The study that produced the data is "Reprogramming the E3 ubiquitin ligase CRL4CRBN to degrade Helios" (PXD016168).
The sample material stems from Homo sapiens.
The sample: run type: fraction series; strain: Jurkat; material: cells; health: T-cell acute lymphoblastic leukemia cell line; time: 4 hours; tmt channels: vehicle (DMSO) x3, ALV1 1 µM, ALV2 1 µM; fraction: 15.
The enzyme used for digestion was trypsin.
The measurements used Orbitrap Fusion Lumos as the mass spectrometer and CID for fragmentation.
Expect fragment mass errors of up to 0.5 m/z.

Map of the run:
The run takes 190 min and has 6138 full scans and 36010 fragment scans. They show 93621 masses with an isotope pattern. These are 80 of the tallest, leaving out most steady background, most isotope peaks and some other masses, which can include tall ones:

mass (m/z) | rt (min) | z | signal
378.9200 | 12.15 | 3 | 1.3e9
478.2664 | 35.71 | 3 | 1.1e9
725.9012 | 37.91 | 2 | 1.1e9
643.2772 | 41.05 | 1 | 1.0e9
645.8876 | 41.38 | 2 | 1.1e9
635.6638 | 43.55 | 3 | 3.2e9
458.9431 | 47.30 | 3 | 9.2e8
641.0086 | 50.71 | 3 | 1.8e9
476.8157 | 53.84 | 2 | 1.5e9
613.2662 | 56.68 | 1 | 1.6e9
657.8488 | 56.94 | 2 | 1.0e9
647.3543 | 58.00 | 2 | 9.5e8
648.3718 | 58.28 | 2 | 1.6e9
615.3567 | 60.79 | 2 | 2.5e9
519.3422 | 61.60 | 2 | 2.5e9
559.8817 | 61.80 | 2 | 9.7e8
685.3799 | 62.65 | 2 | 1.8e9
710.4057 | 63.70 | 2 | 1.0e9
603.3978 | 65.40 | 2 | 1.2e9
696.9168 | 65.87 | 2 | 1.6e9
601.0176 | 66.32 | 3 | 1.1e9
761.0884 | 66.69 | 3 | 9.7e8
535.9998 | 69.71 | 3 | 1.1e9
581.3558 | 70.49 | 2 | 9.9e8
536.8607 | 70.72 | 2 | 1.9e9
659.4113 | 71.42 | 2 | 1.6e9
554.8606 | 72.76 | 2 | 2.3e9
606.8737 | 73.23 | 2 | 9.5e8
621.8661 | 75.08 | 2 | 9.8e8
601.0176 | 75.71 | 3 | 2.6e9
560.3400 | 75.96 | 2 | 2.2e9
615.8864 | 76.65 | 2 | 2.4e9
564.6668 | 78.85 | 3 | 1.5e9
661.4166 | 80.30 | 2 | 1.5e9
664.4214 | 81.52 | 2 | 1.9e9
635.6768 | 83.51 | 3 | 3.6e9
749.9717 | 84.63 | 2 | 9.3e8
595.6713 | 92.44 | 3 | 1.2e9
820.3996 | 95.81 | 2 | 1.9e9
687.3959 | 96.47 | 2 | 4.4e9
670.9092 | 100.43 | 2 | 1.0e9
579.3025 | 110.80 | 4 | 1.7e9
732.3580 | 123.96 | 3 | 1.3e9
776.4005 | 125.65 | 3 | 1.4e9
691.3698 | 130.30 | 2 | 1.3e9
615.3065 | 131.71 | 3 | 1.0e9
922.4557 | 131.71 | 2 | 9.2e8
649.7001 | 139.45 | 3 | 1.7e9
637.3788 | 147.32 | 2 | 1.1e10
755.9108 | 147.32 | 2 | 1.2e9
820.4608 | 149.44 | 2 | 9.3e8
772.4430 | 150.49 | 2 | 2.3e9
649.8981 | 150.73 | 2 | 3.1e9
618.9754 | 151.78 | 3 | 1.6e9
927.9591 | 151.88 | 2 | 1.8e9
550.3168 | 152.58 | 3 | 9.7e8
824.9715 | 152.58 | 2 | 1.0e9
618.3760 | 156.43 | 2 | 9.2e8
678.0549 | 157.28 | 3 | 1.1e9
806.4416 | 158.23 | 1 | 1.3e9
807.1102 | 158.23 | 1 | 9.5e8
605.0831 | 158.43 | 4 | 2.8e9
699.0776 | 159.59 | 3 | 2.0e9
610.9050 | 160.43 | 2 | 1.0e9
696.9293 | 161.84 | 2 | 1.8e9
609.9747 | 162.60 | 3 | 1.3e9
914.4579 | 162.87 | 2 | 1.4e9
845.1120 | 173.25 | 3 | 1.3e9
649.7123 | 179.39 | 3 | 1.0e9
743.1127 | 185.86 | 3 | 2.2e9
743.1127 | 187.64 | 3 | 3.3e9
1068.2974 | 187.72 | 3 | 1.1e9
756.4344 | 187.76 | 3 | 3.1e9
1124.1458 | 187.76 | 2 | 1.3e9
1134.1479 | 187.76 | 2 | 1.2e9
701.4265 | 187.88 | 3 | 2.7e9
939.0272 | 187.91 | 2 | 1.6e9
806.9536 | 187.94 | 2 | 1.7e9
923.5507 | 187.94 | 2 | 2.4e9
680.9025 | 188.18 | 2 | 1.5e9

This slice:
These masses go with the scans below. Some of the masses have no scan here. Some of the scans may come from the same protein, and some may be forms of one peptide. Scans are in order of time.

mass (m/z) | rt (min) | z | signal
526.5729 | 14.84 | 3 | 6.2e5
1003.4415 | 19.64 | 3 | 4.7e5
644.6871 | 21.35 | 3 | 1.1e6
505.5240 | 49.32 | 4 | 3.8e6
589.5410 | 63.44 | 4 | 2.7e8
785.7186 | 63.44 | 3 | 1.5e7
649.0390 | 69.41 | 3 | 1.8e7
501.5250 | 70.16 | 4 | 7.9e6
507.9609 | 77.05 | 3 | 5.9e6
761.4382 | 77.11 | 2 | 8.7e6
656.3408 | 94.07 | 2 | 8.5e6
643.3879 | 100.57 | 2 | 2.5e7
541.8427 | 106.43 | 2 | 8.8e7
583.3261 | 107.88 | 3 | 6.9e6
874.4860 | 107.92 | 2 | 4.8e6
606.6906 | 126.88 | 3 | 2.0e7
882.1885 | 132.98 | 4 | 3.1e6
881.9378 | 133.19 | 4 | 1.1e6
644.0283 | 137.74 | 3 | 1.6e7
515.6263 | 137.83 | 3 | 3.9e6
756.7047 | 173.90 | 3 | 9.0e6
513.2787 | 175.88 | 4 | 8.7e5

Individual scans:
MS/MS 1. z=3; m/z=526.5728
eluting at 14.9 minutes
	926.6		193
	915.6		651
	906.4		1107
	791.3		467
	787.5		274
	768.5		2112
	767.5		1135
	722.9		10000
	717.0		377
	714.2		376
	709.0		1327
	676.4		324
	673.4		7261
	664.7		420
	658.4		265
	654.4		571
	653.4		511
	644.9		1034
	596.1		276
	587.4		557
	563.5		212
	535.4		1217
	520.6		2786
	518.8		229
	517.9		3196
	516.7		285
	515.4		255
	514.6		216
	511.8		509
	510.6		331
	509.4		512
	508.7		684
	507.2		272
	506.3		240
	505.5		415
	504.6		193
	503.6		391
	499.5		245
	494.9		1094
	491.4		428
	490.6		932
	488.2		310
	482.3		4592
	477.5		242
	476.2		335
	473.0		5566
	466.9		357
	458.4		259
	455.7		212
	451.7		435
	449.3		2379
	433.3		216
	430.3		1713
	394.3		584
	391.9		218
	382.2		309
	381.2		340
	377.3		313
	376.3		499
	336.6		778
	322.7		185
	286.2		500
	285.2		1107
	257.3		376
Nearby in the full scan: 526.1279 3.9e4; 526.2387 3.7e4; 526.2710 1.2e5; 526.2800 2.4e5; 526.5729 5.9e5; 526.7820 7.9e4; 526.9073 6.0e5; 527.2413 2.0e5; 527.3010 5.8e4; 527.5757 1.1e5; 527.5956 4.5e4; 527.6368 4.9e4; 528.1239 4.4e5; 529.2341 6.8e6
Top candidate: [TMT6plex]-GTFHDDRDDGVD
Estimated confidence: 0.99
Protein: a variant or close relative of Bcl-2-associated transcription factor 1 (BCLAF1, Q9NYF8)
Ion assignments: [(676.4, "y6"), (791.3, "y7"), (906.4, "y8"), (535.4, "b3"), (787.5, "b5"), (644.9, "b9++"), (430.3, "b9+++"), (673.4, "b10++"), (449.3, "b10+++"), (722.9, "b11++"), (482.3, "b11+++"), (654.4, "b4-H2O")]

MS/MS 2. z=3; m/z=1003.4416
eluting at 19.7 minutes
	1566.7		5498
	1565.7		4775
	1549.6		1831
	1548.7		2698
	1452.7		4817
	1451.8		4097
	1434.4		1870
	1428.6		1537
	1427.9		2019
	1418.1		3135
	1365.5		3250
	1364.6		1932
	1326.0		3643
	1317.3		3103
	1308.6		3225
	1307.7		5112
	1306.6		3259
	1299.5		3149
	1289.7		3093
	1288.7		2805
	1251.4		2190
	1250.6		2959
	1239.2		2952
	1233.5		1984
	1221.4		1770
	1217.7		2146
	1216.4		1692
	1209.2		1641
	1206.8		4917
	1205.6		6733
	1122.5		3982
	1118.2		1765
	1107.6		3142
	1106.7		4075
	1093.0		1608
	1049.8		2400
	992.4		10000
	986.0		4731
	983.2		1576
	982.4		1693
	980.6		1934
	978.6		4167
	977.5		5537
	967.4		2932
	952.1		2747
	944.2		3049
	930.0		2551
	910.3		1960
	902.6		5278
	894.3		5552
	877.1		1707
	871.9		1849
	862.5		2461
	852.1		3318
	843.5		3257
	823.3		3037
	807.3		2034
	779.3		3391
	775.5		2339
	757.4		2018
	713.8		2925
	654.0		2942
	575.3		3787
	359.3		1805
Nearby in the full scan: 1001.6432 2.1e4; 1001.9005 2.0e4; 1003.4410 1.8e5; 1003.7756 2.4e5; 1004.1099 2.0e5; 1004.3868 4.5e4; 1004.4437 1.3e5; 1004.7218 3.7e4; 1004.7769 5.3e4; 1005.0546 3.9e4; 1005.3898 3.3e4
Top candidate: [TMT6plex]-ETDSLSDEVTHNSNQNNSNC[Carbamidomethyl]SSPSR
Estimated confidence: 0.99
Protein: Erbin (ERBIN, Q96RT1)
Ion assignments: [(807.3, "y7"), (894.3, "y8"), (1122.5, "y10"), (1250.6, "y11"), (1364.6, "y12"), (1451.8, "y13"), (1565.7, "y14"), (852.1, "y15++"), (902.6, "y16++"), (952.1, "y17++"), (1217.7, "y22++"), (575.3, "b3"), (775.5, "b5"), (862.5, "b6"), (977.5, "b7"), (1106.7, "b8"), (1205.6, "b9"), (1306.6, "b10"), (654.0, "b10++"), (779.3, "b12++"), (823.3, "b13++"), (944.2, "b15++"), (1418.1, "b24++"), (1233.5, "y11-NH3"), (1548.7, "y14-NH3"), (757.4, "b5-H2O"), (1288.7, "b10-H2O"), (359.3, "y3 or b1"), (1326.0, "y24++ or b22++"), (978.6, "b7 isotope"), (1107.6, "b8 isotope"), (1206.8, "b9 isotope"), (1251.4, "y11 isotope"), (1549.6, "y14-NH3 isotope"), (1566.7, "y14 isotope")]

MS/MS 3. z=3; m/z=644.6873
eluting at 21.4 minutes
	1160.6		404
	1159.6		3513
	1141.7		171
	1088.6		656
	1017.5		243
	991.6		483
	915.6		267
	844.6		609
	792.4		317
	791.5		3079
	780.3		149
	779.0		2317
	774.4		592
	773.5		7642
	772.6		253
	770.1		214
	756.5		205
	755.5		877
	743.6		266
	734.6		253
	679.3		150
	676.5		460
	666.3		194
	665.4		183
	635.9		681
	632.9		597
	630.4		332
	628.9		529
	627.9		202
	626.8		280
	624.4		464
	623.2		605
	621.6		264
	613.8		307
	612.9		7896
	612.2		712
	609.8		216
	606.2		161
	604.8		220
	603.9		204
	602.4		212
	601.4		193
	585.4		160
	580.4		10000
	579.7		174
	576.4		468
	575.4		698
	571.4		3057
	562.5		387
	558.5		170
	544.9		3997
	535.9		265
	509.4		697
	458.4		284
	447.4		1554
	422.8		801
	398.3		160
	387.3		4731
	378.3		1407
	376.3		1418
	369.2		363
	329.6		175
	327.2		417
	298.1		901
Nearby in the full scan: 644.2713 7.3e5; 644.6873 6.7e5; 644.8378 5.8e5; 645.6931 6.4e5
Top candidate: [TMT6plex]-SGTTSQPEAAPTQAK[TMT6plex]
Estimated confidence: 0.99
Protein: Paladin (PALD1, Q9ULE6)
Ion assignments: [(376.3, "y1"), (447.4, "y2"), (575.4, "y3"), (676.5, "y4"), (773.5, "y5"), (387.3, "y5++"), (844.6, "y6"), (422.8, "y6++"), (915.6, "y7"), (458.4, "y7++"), (1141.7, "y9"), (571.4, "y9++"), (791.5, "b6"), (1017.5, "b8"), (509.4, "b8++"), (1088.6, "b9"), (544.9, "b9++"), (1159.6, "b10"), (580.4, "b10++"), (628.9, "b11++"), (743.6, "b13++"), (779.0, "b14++"), (755.5, "y5-H2O"), (378.3, "y5-H2O++"), (535.9, "b9-H2O++"), (792.4, "b6 isotope"), (1160.6, "b10 isotope")]

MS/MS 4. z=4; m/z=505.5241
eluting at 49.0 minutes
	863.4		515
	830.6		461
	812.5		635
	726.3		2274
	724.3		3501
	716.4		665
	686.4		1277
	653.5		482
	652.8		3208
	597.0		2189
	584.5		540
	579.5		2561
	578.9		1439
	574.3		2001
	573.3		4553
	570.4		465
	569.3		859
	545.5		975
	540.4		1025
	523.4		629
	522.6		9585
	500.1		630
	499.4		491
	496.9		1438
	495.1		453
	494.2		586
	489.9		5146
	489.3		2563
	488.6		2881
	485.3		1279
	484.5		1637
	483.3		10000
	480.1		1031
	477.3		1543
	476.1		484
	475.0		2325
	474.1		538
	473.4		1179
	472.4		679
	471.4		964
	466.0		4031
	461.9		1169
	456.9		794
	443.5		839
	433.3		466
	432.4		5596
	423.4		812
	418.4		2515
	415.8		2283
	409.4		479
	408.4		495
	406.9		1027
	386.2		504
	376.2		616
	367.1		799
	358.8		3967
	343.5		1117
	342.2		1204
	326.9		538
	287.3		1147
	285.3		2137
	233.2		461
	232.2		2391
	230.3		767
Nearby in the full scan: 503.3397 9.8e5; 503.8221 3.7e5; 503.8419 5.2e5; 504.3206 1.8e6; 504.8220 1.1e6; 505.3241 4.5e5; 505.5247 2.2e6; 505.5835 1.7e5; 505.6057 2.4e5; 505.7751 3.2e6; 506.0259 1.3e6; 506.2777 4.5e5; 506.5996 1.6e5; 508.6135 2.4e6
Top candidate: [TMT6plex]-HSDM[Oxidation]FLLK[TMT6plex]PEDGR
Estimated confidence: 0.99
Protein: Kelch domain-containing protein 4 (KLHDC4, Q8TBB5)
Ion assignments: [(232.2, "y2"), (573.3, "y5"), (287.3, "y5++"), (466.0, "y6++"), (522.6, "y7++"), (578.9, "y8++"), (652.8, "y9++"), (726.3, "y10++"), (367.1, "b1"), (569.3, "b3"), (285.3, "b3++"), (716.4, "b4"), (358.8, "b4++"), (863.4, "b5"), (432.4, "b5++"), (545.5, "b7++"), (724.3, "b8++"), (483.3, "b8+++"), (597.0, "b11+++"), (574.3, "y5 isotope")]

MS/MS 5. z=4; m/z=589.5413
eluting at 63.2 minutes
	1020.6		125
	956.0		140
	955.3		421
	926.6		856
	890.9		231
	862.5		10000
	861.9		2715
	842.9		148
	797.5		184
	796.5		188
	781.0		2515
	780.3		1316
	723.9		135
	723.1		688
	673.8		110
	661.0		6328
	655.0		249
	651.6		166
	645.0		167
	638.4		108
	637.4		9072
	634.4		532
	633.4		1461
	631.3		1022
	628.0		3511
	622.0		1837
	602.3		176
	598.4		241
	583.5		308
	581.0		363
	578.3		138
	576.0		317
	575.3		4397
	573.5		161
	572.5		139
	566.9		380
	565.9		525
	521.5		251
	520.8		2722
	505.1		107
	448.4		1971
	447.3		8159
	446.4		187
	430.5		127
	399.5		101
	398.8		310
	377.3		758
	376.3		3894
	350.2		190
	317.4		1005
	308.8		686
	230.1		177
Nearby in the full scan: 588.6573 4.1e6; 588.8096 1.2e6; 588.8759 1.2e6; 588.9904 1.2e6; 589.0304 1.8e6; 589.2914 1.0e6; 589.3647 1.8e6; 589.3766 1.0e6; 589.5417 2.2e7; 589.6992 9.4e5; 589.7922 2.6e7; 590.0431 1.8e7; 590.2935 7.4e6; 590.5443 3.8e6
Top candidate: [TMT6plex]-GTFHDDRDDGVDYWAK[TMT6plex]
Estimated confidence: 0.90
Protein: a variant or close relative of Bcl-2-associated transcription factor 1 (BCLAF1, Q9NYF8)
Ion assignments: [(376.3, "y1"), (447.3, "y2"), (633.4, "y3"), (317.4, "y3++"), (398.8, "y4++"), (723.1, "b11++"), (780.3, "b12++"), (861.9, "b13++"), (575.3, "b13+++"), (955.3, "b14++"), (637.4, "b14+++"), (661.0, "b15+++"), (520.8, "b12+++ or b7-H2O++"), (631.3, "b14-H2O+++ or b14-NH3+++"), (377.3, "y1 isotope"), (448.4, "y2 isotope"), (634.4, "y3 isotope")]

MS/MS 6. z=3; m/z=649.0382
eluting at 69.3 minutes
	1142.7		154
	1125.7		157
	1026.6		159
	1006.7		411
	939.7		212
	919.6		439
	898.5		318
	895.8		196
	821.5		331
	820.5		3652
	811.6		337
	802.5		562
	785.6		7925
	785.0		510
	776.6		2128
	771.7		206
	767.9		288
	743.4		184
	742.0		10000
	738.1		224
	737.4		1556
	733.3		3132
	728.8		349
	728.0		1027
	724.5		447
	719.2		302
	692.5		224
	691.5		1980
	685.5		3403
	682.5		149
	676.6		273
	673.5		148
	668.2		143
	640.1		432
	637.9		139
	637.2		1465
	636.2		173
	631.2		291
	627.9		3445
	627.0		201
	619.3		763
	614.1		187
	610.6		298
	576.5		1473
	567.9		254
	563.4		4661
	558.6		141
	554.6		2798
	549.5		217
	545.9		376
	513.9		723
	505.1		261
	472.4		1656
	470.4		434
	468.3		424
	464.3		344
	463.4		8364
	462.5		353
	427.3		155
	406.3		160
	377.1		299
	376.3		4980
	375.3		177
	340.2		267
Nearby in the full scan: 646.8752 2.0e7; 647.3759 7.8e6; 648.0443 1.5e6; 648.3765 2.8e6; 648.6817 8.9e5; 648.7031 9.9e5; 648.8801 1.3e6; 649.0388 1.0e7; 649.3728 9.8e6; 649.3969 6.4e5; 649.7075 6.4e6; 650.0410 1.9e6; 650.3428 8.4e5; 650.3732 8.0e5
Top candidate: NK[TMT6plex]PLEQSVEDLSK[TMT6plex]
Estimated confidence: 0.98
Protein: Formin-like protein 1 (FMNL1, O95466)
Ion assignments: [(376.3, "y1"), (463.4, "y2"), (576.5, "y3"), (691.5, "y4"), (820.5, "y5"), (919.6, "y6"), (1006.7, "y7"), (567.9, "y8++"), (737.4, "y11++"), (472.4, "b2"), (682.5, "b4"), (811.6, "b5"), (939.7, "b6"), (470.4, "b6++"), (1026.6, "b7"), (513.9, "b7++"), (1125.7, "b8"), (563.4, "b8++"), (627.9, "b9++"), (685.5, "b10++"), (742.0, "b11++"), (785.6, "b12++"), (802.5, "y5-H2O"), (554.6, "b8-H2O++"), (776.6, "b12-H2O++"), (377.1, "y1 isotope"), (464.3, "y2 isotope"), (692.5, "y4 isotope"), (821.5, "y5 isotope")]

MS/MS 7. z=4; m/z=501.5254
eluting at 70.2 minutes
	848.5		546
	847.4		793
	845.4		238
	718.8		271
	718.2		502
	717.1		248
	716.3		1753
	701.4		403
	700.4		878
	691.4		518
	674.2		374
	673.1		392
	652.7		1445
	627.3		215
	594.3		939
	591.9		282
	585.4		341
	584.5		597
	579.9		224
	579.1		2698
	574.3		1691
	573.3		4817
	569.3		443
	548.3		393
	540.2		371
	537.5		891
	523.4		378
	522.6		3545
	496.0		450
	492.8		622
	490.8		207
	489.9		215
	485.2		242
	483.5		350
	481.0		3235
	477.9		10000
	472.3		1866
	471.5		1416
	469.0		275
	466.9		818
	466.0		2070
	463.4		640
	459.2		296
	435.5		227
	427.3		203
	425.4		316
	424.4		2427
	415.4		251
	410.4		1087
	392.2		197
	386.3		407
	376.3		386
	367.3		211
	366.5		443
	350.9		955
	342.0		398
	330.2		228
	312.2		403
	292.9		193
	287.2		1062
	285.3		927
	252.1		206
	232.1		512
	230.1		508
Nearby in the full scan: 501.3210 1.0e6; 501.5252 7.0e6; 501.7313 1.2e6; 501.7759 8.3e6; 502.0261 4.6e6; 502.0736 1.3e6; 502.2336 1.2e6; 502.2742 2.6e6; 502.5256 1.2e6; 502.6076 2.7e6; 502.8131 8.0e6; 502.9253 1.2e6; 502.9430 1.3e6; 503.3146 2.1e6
Against scan 4, the neutral mass is about 15.99 Da lighter. Recurring here: scan 4's b3++, y2, y5, y5++, y6++, y7++, y8++ and y9++. Moved by the same mass, divided by the ion's charge: that scan's b4 to 700.4, b4++ to 350.9, b5 to 847.4, b5++ to 424.4, b7++ to 537.5.
Top candidate: [TMT6plex]-HSDMFLLK[TMT6plex]PEDGR
Estimated confidence: 0.99
Protein: Kelch domain-containing protein 4 (KLHDC4, Q8TBB5)
Ion assignments: [(232.1, "y2"), (573.3, "y5"), (287.2, "y5++"), (466.0, "y6++"), (522.6, "y7++"), (579.1, "y8++"), (652.7, "y9++"), (569.3, "b3"), (285.3, "b3++"), (700.4, "b4"), (350.9, "b4++"), (847.4, "b5"), (424.4, "b5++"), (481.0, "b6++"), (537.5, "b7++"), (716.3, "b8++"), (477.9, "b8+++"), (574.3, "y5 isotope"), (701.4, "b4 isotope"), (848.5, "b5 isotope")]

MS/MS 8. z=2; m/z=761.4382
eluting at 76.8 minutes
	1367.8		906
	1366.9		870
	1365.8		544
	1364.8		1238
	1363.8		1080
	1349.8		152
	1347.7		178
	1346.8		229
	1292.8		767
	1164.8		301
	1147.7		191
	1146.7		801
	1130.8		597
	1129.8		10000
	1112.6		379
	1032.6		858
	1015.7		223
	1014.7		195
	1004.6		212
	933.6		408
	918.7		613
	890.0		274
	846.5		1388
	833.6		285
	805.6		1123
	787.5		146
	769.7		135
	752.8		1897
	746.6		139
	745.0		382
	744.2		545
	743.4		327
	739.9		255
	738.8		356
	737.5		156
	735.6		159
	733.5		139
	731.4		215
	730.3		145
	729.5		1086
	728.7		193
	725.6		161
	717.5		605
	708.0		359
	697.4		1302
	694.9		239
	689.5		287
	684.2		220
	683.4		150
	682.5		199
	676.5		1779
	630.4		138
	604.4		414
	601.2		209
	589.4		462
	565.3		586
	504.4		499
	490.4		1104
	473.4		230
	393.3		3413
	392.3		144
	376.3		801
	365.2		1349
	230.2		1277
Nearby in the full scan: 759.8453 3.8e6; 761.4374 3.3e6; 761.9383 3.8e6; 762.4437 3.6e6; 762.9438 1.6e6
Top candidate: [TMT6plex]-YPNLESVNK[TMT6plex]
Estimated confidence: 0.99
Protein: Erbin (ERBIN, Q96RT1)
Ion assignments: [(376.3, "y1"), (589.4, "y3"), (676.5, "y4"), (805.6, "y5"), (918.7, "y6"), (1129.8, "y8"), (565.3, "y8++"), (393.3, "b1"), (604.4, "b3"), (717.5, "b4"), (846.5, "b5"), (933.6, "b6"), (1146.7, "b8"), (787.5, "y5-H2O"), (1112.6, "y8-NH3"), (365.2, "a1"), (689.5, "a4"), (1004.6, "a7"), (490.4, "b2 or y2"), (1032.6, "y7 or b7"), (752.8, "precursor-H2O++"), (1130.8, "y8 isotope"), (1147.7, "b8 isotope")]

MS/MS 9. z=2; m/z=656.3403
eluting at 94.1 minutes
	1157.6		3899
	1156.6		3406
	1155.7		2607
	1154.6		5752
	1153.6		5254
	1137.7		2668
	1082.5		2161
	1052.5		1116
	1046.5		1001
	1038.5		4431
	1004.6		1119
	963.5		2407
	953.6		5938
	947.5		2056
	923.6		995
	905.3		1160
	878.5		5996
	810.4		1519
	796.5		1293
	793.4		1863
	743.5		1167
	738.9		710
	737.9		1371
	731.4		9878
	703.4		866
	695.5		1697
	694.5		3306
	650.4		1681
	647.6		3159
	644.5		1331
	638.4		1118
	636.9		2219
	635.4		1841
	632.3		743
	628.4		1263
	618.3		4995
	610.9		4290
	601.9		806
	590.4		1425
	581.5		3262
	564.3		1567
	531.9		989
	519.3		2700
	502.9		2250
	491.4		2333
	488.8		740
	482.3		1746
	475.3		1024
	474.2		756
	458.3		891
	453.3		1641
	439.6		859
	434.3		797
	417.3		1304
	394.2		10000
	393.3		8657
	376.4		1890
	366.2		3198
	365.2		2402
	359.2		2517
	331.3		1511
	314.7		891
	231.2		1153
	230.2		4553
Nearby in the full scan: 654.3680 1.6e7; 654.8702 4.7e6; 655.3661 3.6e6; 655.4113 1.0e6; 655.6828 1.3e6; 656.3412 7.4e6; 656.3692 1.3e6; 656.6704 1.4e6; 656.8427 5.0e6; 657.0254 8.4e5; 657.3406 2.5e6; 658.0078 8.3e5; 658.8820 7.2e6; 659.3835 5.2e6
Top candidate: [TMT6plex]-EC[Carbamidomethyl]VIFC[Carbamidomethyl]VR
Estimated confidence: 0.99
Protein: Paladin (PALD1, Q9ULE6)
Ion assignments: [(434.3, "y3"), (581.5, "y4"), (694.5, "y5"), (793.4, "y6"), (953.6, "y7"), (359.2, "b1"), (519.3, "b2"), (618.3, "b3"), (731.4, "b4"), (878.5, "b5"), (1038.5, "b6"), (1137.7, "b7"), (417.3, "y3-NH3"), (564.3, "y4-NH3"), (331.3, "a1"), (491.4, "a2"), (590.4, "a3"), (647.6, "precursor-H2O++"), (695.5, "y5 isotope")]

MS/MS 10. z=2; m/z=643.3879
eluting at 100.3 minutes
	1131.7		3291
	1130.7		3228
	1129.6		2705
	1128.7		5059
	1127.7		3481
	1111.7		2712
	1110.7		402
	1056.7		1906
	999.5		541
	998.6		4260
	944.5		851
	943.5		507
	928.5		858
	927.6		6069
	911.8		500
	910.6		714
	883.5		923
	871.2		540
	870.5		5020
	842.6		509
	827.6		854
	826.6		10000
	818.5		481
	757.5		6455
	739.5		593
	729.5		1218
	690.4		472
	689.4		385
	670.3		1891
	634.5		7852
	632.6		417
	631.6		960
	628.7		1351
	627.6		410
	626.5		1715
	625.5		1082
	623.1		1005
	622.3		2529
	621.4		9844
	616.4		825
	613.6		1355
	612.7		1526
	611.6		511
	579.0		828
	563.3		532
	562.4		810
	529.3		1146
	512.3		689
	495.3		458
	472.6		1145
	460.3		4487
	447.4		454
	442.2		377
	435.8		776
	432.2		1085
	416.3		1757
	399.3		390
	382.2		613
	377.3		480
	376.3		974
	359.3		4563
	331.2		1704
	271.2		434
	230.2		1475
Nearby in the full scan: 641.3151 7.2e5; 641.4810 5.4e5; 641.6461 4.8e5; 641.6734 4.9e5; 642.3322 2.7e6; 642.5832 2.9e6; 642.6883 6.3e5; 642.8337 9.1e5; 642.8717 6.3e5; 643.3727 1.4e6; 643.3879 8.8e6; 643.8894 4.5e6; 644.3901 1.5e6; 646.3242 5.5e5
Top candidate: [TMT6plex]-ETPSLLQLR
Estimated confidence: 0.99
Protein: Paladin (PALD1, Q9ULE6)
Ion assignments: [(416.3, "y3"), (729.5, "y6"), (826.6, "y7"), (927.6, "y8"), (359.3, "b1"), (460.3, "b2"), (757.5, "b5"), (870.5, "b6"), (998.6, "b7"), (1111.7, "b8"), (271.2, "y2-NH3"), (399.3, "y3-NH3"), (512.3, "y4-NH3"), (625.5, "y5-NH3"), (910.6, "y8-NH3"), (442.2, "b2-H2O"), (739.5, "b5-H2O"), (331.2, "a1"), (432.2, "a2"), (616.4, "a4"), (842.6, "a6"), (529.3, "a3 or y4"), (634.5, "precursor-H2O++"), (827.6, "y7 isotope"), (911.8, "y8-NH3 isotope"), (928.5, "y8 isotope"), (999.5, "b7 isotope")]

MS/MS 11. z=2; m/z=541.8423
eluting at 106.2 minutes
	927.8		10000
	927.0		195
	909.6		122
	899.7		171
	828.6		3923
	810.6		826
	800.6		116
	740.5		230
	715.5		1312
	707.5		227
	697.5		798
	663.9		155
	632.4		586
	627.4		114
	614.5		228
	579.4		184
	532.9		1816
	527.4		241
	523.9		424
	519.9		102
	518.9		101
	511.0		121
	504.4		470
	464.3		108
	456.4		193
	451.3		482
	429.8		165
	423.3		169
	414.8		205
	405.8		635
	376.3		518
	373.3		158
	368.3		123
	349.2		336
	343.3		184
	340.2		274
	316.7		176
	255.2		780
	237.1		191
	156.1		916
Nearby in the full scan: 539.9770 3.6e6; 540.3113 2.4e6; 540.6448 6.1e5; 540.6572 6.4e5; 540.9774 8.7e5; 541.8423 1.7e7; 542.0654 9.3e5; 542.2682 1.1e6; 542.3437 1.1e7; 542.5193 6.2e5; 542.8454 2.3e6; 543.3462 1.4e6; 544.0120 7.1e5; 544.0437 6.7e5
Top candidate: [TMT6plex]-LLASTLVH
Estimated confidence: 0.99
Protein: Bcl-2-associated transcription factor 1 (BCLAF1, Q9NYF8)
Ion assignments: [(156.1, "y1"), (255.2, "y2"), (368.3, "y3"), (740.5, "y7"), (527.4, "b3"), (614.5, "b4"), (715.5, "b5"), (828.6, "b6"), (927.8, "b7"), (451.3, "y4-H2O"), (697.5, "b5-H2O"), (810.6, "b6-H2O"), (532.9, "precursor-H2O++")]

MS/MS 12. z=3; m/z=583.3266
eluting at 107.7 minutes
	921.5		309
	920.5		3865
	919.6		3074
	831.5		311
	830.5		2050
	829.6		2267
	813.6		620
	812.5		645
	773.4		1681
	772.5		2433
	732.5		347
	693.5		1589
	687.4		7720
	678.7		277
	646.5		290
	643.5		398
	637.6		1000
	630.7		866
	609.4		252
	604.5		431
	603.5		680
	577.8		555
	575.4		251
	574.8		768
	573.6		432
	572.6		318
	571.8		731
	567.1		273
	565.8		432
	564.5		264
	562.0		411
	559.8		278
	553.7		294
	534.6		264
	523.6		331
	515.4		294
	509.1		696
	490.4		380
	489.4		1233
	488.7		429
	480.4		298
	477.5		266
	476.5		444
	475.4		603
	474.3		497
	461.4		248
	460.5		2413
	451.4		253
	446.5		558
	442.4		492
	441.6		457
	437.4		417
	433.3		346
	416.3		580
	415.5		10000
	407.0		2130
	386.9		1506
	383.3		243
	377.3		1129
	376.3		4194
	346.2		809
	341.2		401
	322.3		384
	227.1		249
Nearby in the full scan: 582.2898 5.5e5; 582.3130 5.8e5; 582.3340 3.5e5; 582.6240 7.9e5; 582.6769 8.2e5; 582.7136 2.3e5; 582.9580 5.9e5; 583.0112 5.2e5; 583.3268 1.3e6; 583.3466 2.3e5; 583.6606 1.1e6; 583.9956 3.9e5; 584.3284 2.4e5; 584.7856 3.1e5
Top candidate: [TMT6plex]-N[Deamidated]GIQEFPENIK[TMT6plex]
Estimated confidence: 0.90
Protein: Erbin (ERBIN, Q96RT1)
Ion assignments: [(376.3, "y1"), (489.4, "y2"), (603.5, "y3"), (732.5, "y4"), (829.6, "y5"), (415.5, "y5++"), (515.4, "b3"), (643.5, "b4"), (772.5, "b5"), (386.9, "b5++"), (919.6, "b6"), (460.5, "b6++"), (630.7, "b9++"), (693.5, "y10-H2O++"), (377.3, "y1 isotope"), (490.4, "y2 isotope")]

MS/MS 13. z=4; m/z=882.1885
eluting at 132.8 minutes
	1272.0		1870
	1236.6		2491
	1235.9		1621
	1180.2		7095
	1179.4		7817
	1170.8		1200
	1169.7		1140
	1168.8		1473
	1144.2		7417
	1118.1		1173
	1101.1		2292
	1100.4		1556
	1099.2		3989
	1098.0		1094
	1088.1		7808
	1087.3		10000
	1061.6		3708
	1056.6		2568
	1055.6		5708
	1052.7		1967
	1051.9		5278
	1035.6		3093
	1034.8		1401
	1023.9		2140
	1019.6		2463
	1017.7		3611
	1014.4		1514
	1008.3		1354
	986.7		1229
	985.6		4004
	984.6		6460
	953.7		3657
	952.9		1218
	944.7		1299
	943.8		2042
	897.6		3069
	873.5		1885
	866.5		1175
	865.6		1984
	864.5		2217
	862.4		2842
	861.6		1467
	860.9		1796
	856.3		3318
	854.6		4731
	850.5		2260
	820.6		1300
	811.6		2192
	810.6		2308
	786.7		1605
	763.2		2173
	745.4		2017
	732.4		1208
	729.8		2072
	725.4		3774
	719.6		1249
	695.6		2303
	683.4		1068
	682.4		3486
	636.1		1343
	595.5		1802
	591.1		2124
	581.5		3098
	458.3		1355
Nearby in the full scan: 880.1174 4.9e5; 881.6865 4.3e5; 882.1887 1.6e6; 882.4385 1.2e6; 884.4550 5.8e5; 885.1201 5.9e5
Top candidate: [TMT6plex]-NITSTDSSYQMYHQSEALALASSQSHLLGR with an M+1 precursor
Estimated confidence: 0.45
Runners-up: [TMT6plex]-NITSTDSSYQ[Deamidated]MYHQSEALALASSQSHLLGR 0.20; [TMT6plex]-N[Deamidated]ITSTDSSYQMYHQSEALALASSQSHLLGR 0.20; [TMT6plex]-NITSTDSSYQMYHQ[Deamidated]SEALALASSQSHLLGR 0.15
The extra dalton could be deamidation or an isotope peak.
Protein: Ubiquitin carboxyl-terminal hydrolase 38 (USP38, Q8NB14)
Ion assignments (top candidate): [(458.3, "y4"), (595.5, "y5"), (682.4, "y6"), (810.6, "y7"), (897.6, "y8"), (984.6, "y9"), (1055.6, "y10"), (1168.8, "y11"), (820.6, "y16++"), (1034.8, "y19++"), (1100.4, "y20++"), (861.6, "b6"), (1035.6, "b8"), (1051.9, "b16++"), (1087.3, "b17++"), (1179.4, "b19++"), (1235.9, "b20++"), (683.4, "y6 isotope"), (985.6, "y9 isotope"), (1056.6, "y10 isotope"), (1169.7, "y11 isotope")]

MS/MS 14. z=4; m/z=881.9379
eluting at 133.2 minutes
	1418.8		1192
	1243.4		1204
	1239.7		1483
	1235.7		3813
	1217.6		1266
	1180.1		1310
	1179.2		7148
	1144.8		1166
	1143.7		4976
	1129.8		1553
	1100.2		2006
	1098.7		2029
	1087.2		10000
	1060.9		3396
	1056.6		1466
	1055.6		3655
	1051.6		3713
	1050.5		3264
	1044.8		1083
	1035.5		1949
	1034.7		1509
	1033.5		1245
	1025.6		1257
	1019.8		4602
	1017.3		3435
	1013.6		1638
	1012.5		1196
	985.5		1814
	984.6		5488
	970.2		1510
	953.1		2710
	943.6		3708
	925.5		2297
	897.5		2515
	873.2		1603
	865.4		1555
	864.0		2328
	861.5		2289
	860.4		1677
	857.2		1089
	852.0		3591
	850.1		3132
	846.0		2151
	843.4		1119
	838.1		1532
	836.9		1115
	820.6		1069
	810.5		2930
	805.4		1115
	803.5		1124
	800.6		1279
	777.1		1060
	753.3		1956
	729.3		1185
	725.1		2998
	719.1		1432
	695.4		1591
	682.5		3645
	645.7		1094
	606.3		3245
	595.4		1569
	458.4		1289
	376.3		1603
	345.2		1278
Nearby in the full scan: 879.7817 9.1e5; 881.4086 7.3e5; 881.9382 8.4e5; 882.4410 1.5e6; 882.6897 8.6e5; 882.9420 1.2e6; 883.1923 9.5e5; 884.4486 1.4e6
Top candidate: [TMT6plex]-NITSTDSSYQMYHQSEALALASSQSHLLGR
Estimated confidence: 0.99
Protein: Ubiquitin carboxyl-terminal hydrolase 38 (USP38, Q8NB14)
Ion assignments: [(345.2, "y3"), (458.4, "y4"), (595.4, "y5"), (682.5, "y6"), (810.5, "y7"), (897.5, "y8"), (984.6, "y9"), (1055.6, "y10"), (1239.7, "y12"), (777.1, "y15++"), (820.6, "y16++"), (953.1, "y18++"), (1034.7, "y19++"), (1100.2, "y20++"), (861.5, "b6"), (1035.5, "b8"), (943.6, "b14++"), (1051.6, "b16++"), (1087.2, "b17++"), (1143.7, "b18++"), (1179.2, "b19++"), (1235.7, "b20++"), (1060.9, "b27+++"), (1025.6, "y19-H2O++"), (843.4, "b6-H2O"), (985.5, "y9 isotope"), (1056.6, "y10 isotope")]

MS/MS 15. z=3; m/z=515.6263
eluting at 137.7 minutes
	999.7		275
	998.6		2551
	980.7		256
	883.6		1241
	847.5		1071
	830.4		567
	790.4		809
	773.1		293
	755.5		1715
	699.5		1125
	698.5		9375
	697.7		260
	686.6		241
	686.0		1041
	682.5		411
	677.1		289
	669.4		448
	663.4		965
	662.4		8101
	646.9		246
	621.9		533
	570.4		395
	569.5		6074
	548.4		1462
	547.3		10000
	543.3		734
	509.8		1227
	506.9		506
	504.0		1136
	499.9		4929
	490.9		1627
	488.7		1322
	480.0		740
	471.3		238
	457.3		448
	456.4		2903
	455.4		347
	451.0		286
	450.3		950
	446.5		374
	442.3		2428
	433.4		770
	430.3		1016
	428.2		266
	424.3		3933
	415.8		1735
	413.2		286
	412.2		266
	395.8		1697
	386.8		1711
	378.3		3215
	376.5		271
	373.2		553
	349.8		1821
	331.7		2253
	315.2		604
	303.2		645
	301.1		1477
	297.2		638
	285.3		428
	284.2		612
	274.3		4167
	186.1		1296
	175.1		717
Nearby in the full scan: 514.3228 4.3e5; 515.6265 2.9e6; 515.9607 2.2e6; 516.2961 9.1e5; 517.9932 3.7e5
Top candidate: [TMT6plex]-LILEGQDPFQR
Estimated confidence: 0.99
Protein: Ubiquitin carboxyl-terminal hydrolase 38 (USP38, Q8NB14)
Ion assignments: [(175.1, "y1"), (303.2, "y2"), (450.3, "y3"), (547.3, "y4"), (274.3, "y4++"), (662.4, "y5"), (331.7, "y5++"), (790.4, "y6"), (395.8, "y6++"), (847.5, "y7"), (424.3, "y7++"), (488.7, "y8++"), (456.4, "b2"), (569.5, "b3"), (698.5, "b4"), (349.8, "b4++"), (755.5, "b5"), (378.3, "b5++"), (883.6, "b6"), (442.3, "b6++"), (998.6, "b7"), (499.9, "b7++"), (621.9, "b9++"), (686.0, "b10++"), (386.8, "y6-H2O++"), (830.4, "y7-NH3"), (980.7, "b7-H2O"), (490.9, "b7-H2O++"), (509.8, "precursor-H2O+++"), (457.3, "b2 isotope"), (570.4, "b3 isotope"), (663.4, "y5 isotope"), (699.5, "b4 isotope"), (999.7, "b7 isotope")]

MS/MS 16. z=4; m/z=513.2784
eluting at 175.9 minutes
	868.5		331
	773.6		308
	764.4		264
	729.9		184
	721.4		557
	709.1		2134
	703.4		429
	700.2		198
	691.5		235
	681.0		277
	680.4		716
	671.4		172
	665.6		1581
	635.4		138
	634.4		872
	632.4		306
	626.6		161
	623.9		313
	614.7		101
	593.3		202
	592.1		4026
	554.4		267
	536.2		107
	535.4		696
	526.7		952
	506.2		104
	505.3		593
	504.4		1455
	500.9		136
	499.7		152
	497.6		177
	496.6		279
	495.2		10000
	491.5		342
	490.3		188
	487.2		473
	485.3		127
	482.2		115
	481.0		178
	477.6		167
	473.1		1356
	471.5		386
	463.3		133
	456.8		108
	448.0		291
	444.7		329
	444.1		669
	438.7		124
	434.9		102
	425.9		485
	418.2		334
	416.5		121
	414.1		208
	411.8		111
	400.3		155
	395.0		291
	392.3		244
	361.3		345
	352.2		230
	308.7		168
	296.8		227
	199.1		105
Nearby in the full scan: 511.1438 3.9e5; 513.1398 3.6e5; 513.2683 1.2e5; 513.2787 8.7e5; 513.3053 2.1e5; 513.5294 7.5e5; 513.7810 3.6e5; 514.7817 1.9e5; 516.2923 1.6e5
Top candidate: [TMT6plex]-STSESFIQHIVSLVHH
Estimated confidence: 0.99
Protein: Bcl-2-associated transcription factor 1 (BCLAF1, Q9NYF8)
Ion assignments: [(392.3, "y3"), (296.8, "y5++"), (691.5, "y6"), (471.5, "y8++"), (535.4, "y9++"), (592.1, "y10++"), (665.6, "y11++"), (709.1, "y12++"), (473.1, "y12+++"), (418.2, "b2"), (634.4, "b4"), (721.4, "b5"), (868.5, "b6"), (623.9, "b9++"), (680.4, "b10++"), (703.4, "b5-H2O"), (526.7, "y9-NH3++ or y9-H2O++"), (635.4, "b4 isotope")]

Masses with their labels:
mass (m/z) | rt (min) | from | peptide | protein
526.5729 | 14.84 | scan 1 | [TMT6plex]-GTFHDDRDDGVD | a variant or close relative of BCLAF1
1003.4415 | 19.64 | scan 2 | [TMT6plex]-ETDSLSDEVTHNSNQNNSNC[Carbamidomethyl]SSPSR | ERBIN
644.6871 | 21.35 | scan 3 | [TMT6plex]-SGTTSQPEAAPTQAK[TMT6plex] | PALD1
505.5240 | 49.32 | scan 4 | [TMT6plex]-HSDM[Oxidation]FLLK[TMT6plex]PEDGR | KLHDC4
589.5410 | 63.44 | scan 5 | [TMT6plex]-GTFHDDRDDGVDYWAK[TMT6plex] | a variant or close relative of BCLAF1
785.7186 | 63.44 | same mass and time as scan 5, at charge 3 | [TMT6plex]-GTFHDDRDDGVDYWAK[TMT6plex] | a variant or close relative of BCLAF1
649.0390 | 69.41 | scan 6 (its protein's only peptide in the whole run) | NK[TMT6plex]PLEQSVEDLSK[TMT6plex] | FMNL1 (rests on one peptide)
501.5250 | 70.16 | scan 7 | [TMT6plex]-HSDMFLLK[TMT6plex]PEDGR | KLHDC4
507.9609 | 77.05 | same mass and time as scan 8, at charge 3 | [TMT6plex]-YPNLESVNK[TMT6plex] | ERBIN
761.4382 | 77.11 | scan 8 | [TMT6plex]-YPNLESVNK[TMT6plex] | ERBIN
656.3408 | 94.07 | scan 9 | [TMT6plex]-EC[Carbamidomethyl]VIFC[Carbamidomethyl]VR | PALD1
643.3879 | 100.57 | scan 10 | [TMT6plex]-ETPSLLQLR | PALD1
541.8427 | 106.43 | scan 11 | [TMT6plex]-LLASTLVH | BCLAF1
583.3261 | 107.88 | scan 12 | [TMT6plex]-N[Deamidated]GIQEFPENIK[TMT6plex] | ERBIN
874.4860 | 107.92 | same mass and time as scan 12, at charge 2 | [TMT6plex]-N[Deamidated]GIQEFPENIK[TMT6plex] | ERBIN
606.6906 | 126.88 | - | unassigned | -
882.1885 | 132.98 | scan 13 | [TMT6plex]-NITSTDSSYQMYHQSEALALASSQSHLLGR with an M+1 precursor (uncertain) | USP38
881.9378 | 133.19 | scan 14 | [TMT6plex]-NITSTDSSYQMYHQSEALALASSQSHLLGR | USP38
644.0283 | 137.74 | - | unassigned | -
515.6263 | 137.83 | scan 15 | [TMT6plex]-LILEGQDPFQR | USP38
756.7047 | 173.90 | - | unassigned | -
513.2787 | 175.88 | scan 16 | [TMT6plex]-STSESFIQHIVSLVHH | BCLAF1

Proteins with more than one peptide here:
- Scans 1, 5, 11 and 16: 4 peptides of Bcl-2-associated transcription factor 1 (BCLAF1, Q9NYF8) or of its close relatives.
- Scans 2, 8 and 12: 3 peptides of Erbin (ERBIN, Q96RT1). These scans cover residues 102-112, 639-663 and 813-821 of its 1412 residues.
- Scans 3, 9 and 10: 3 peptides of Paladin (PALD1, Q9ULE6). These scans cover residues 157-164, 291-299 and 334-348 of its 856 residues.
- Scans 13, 14 and 15: 2 peptides of Ubiquitin carboxyl-terminal hydrolase 38 (USP38, Q8NB14). These scans cover residues 48-58 and 864-893 of its 1042 residues.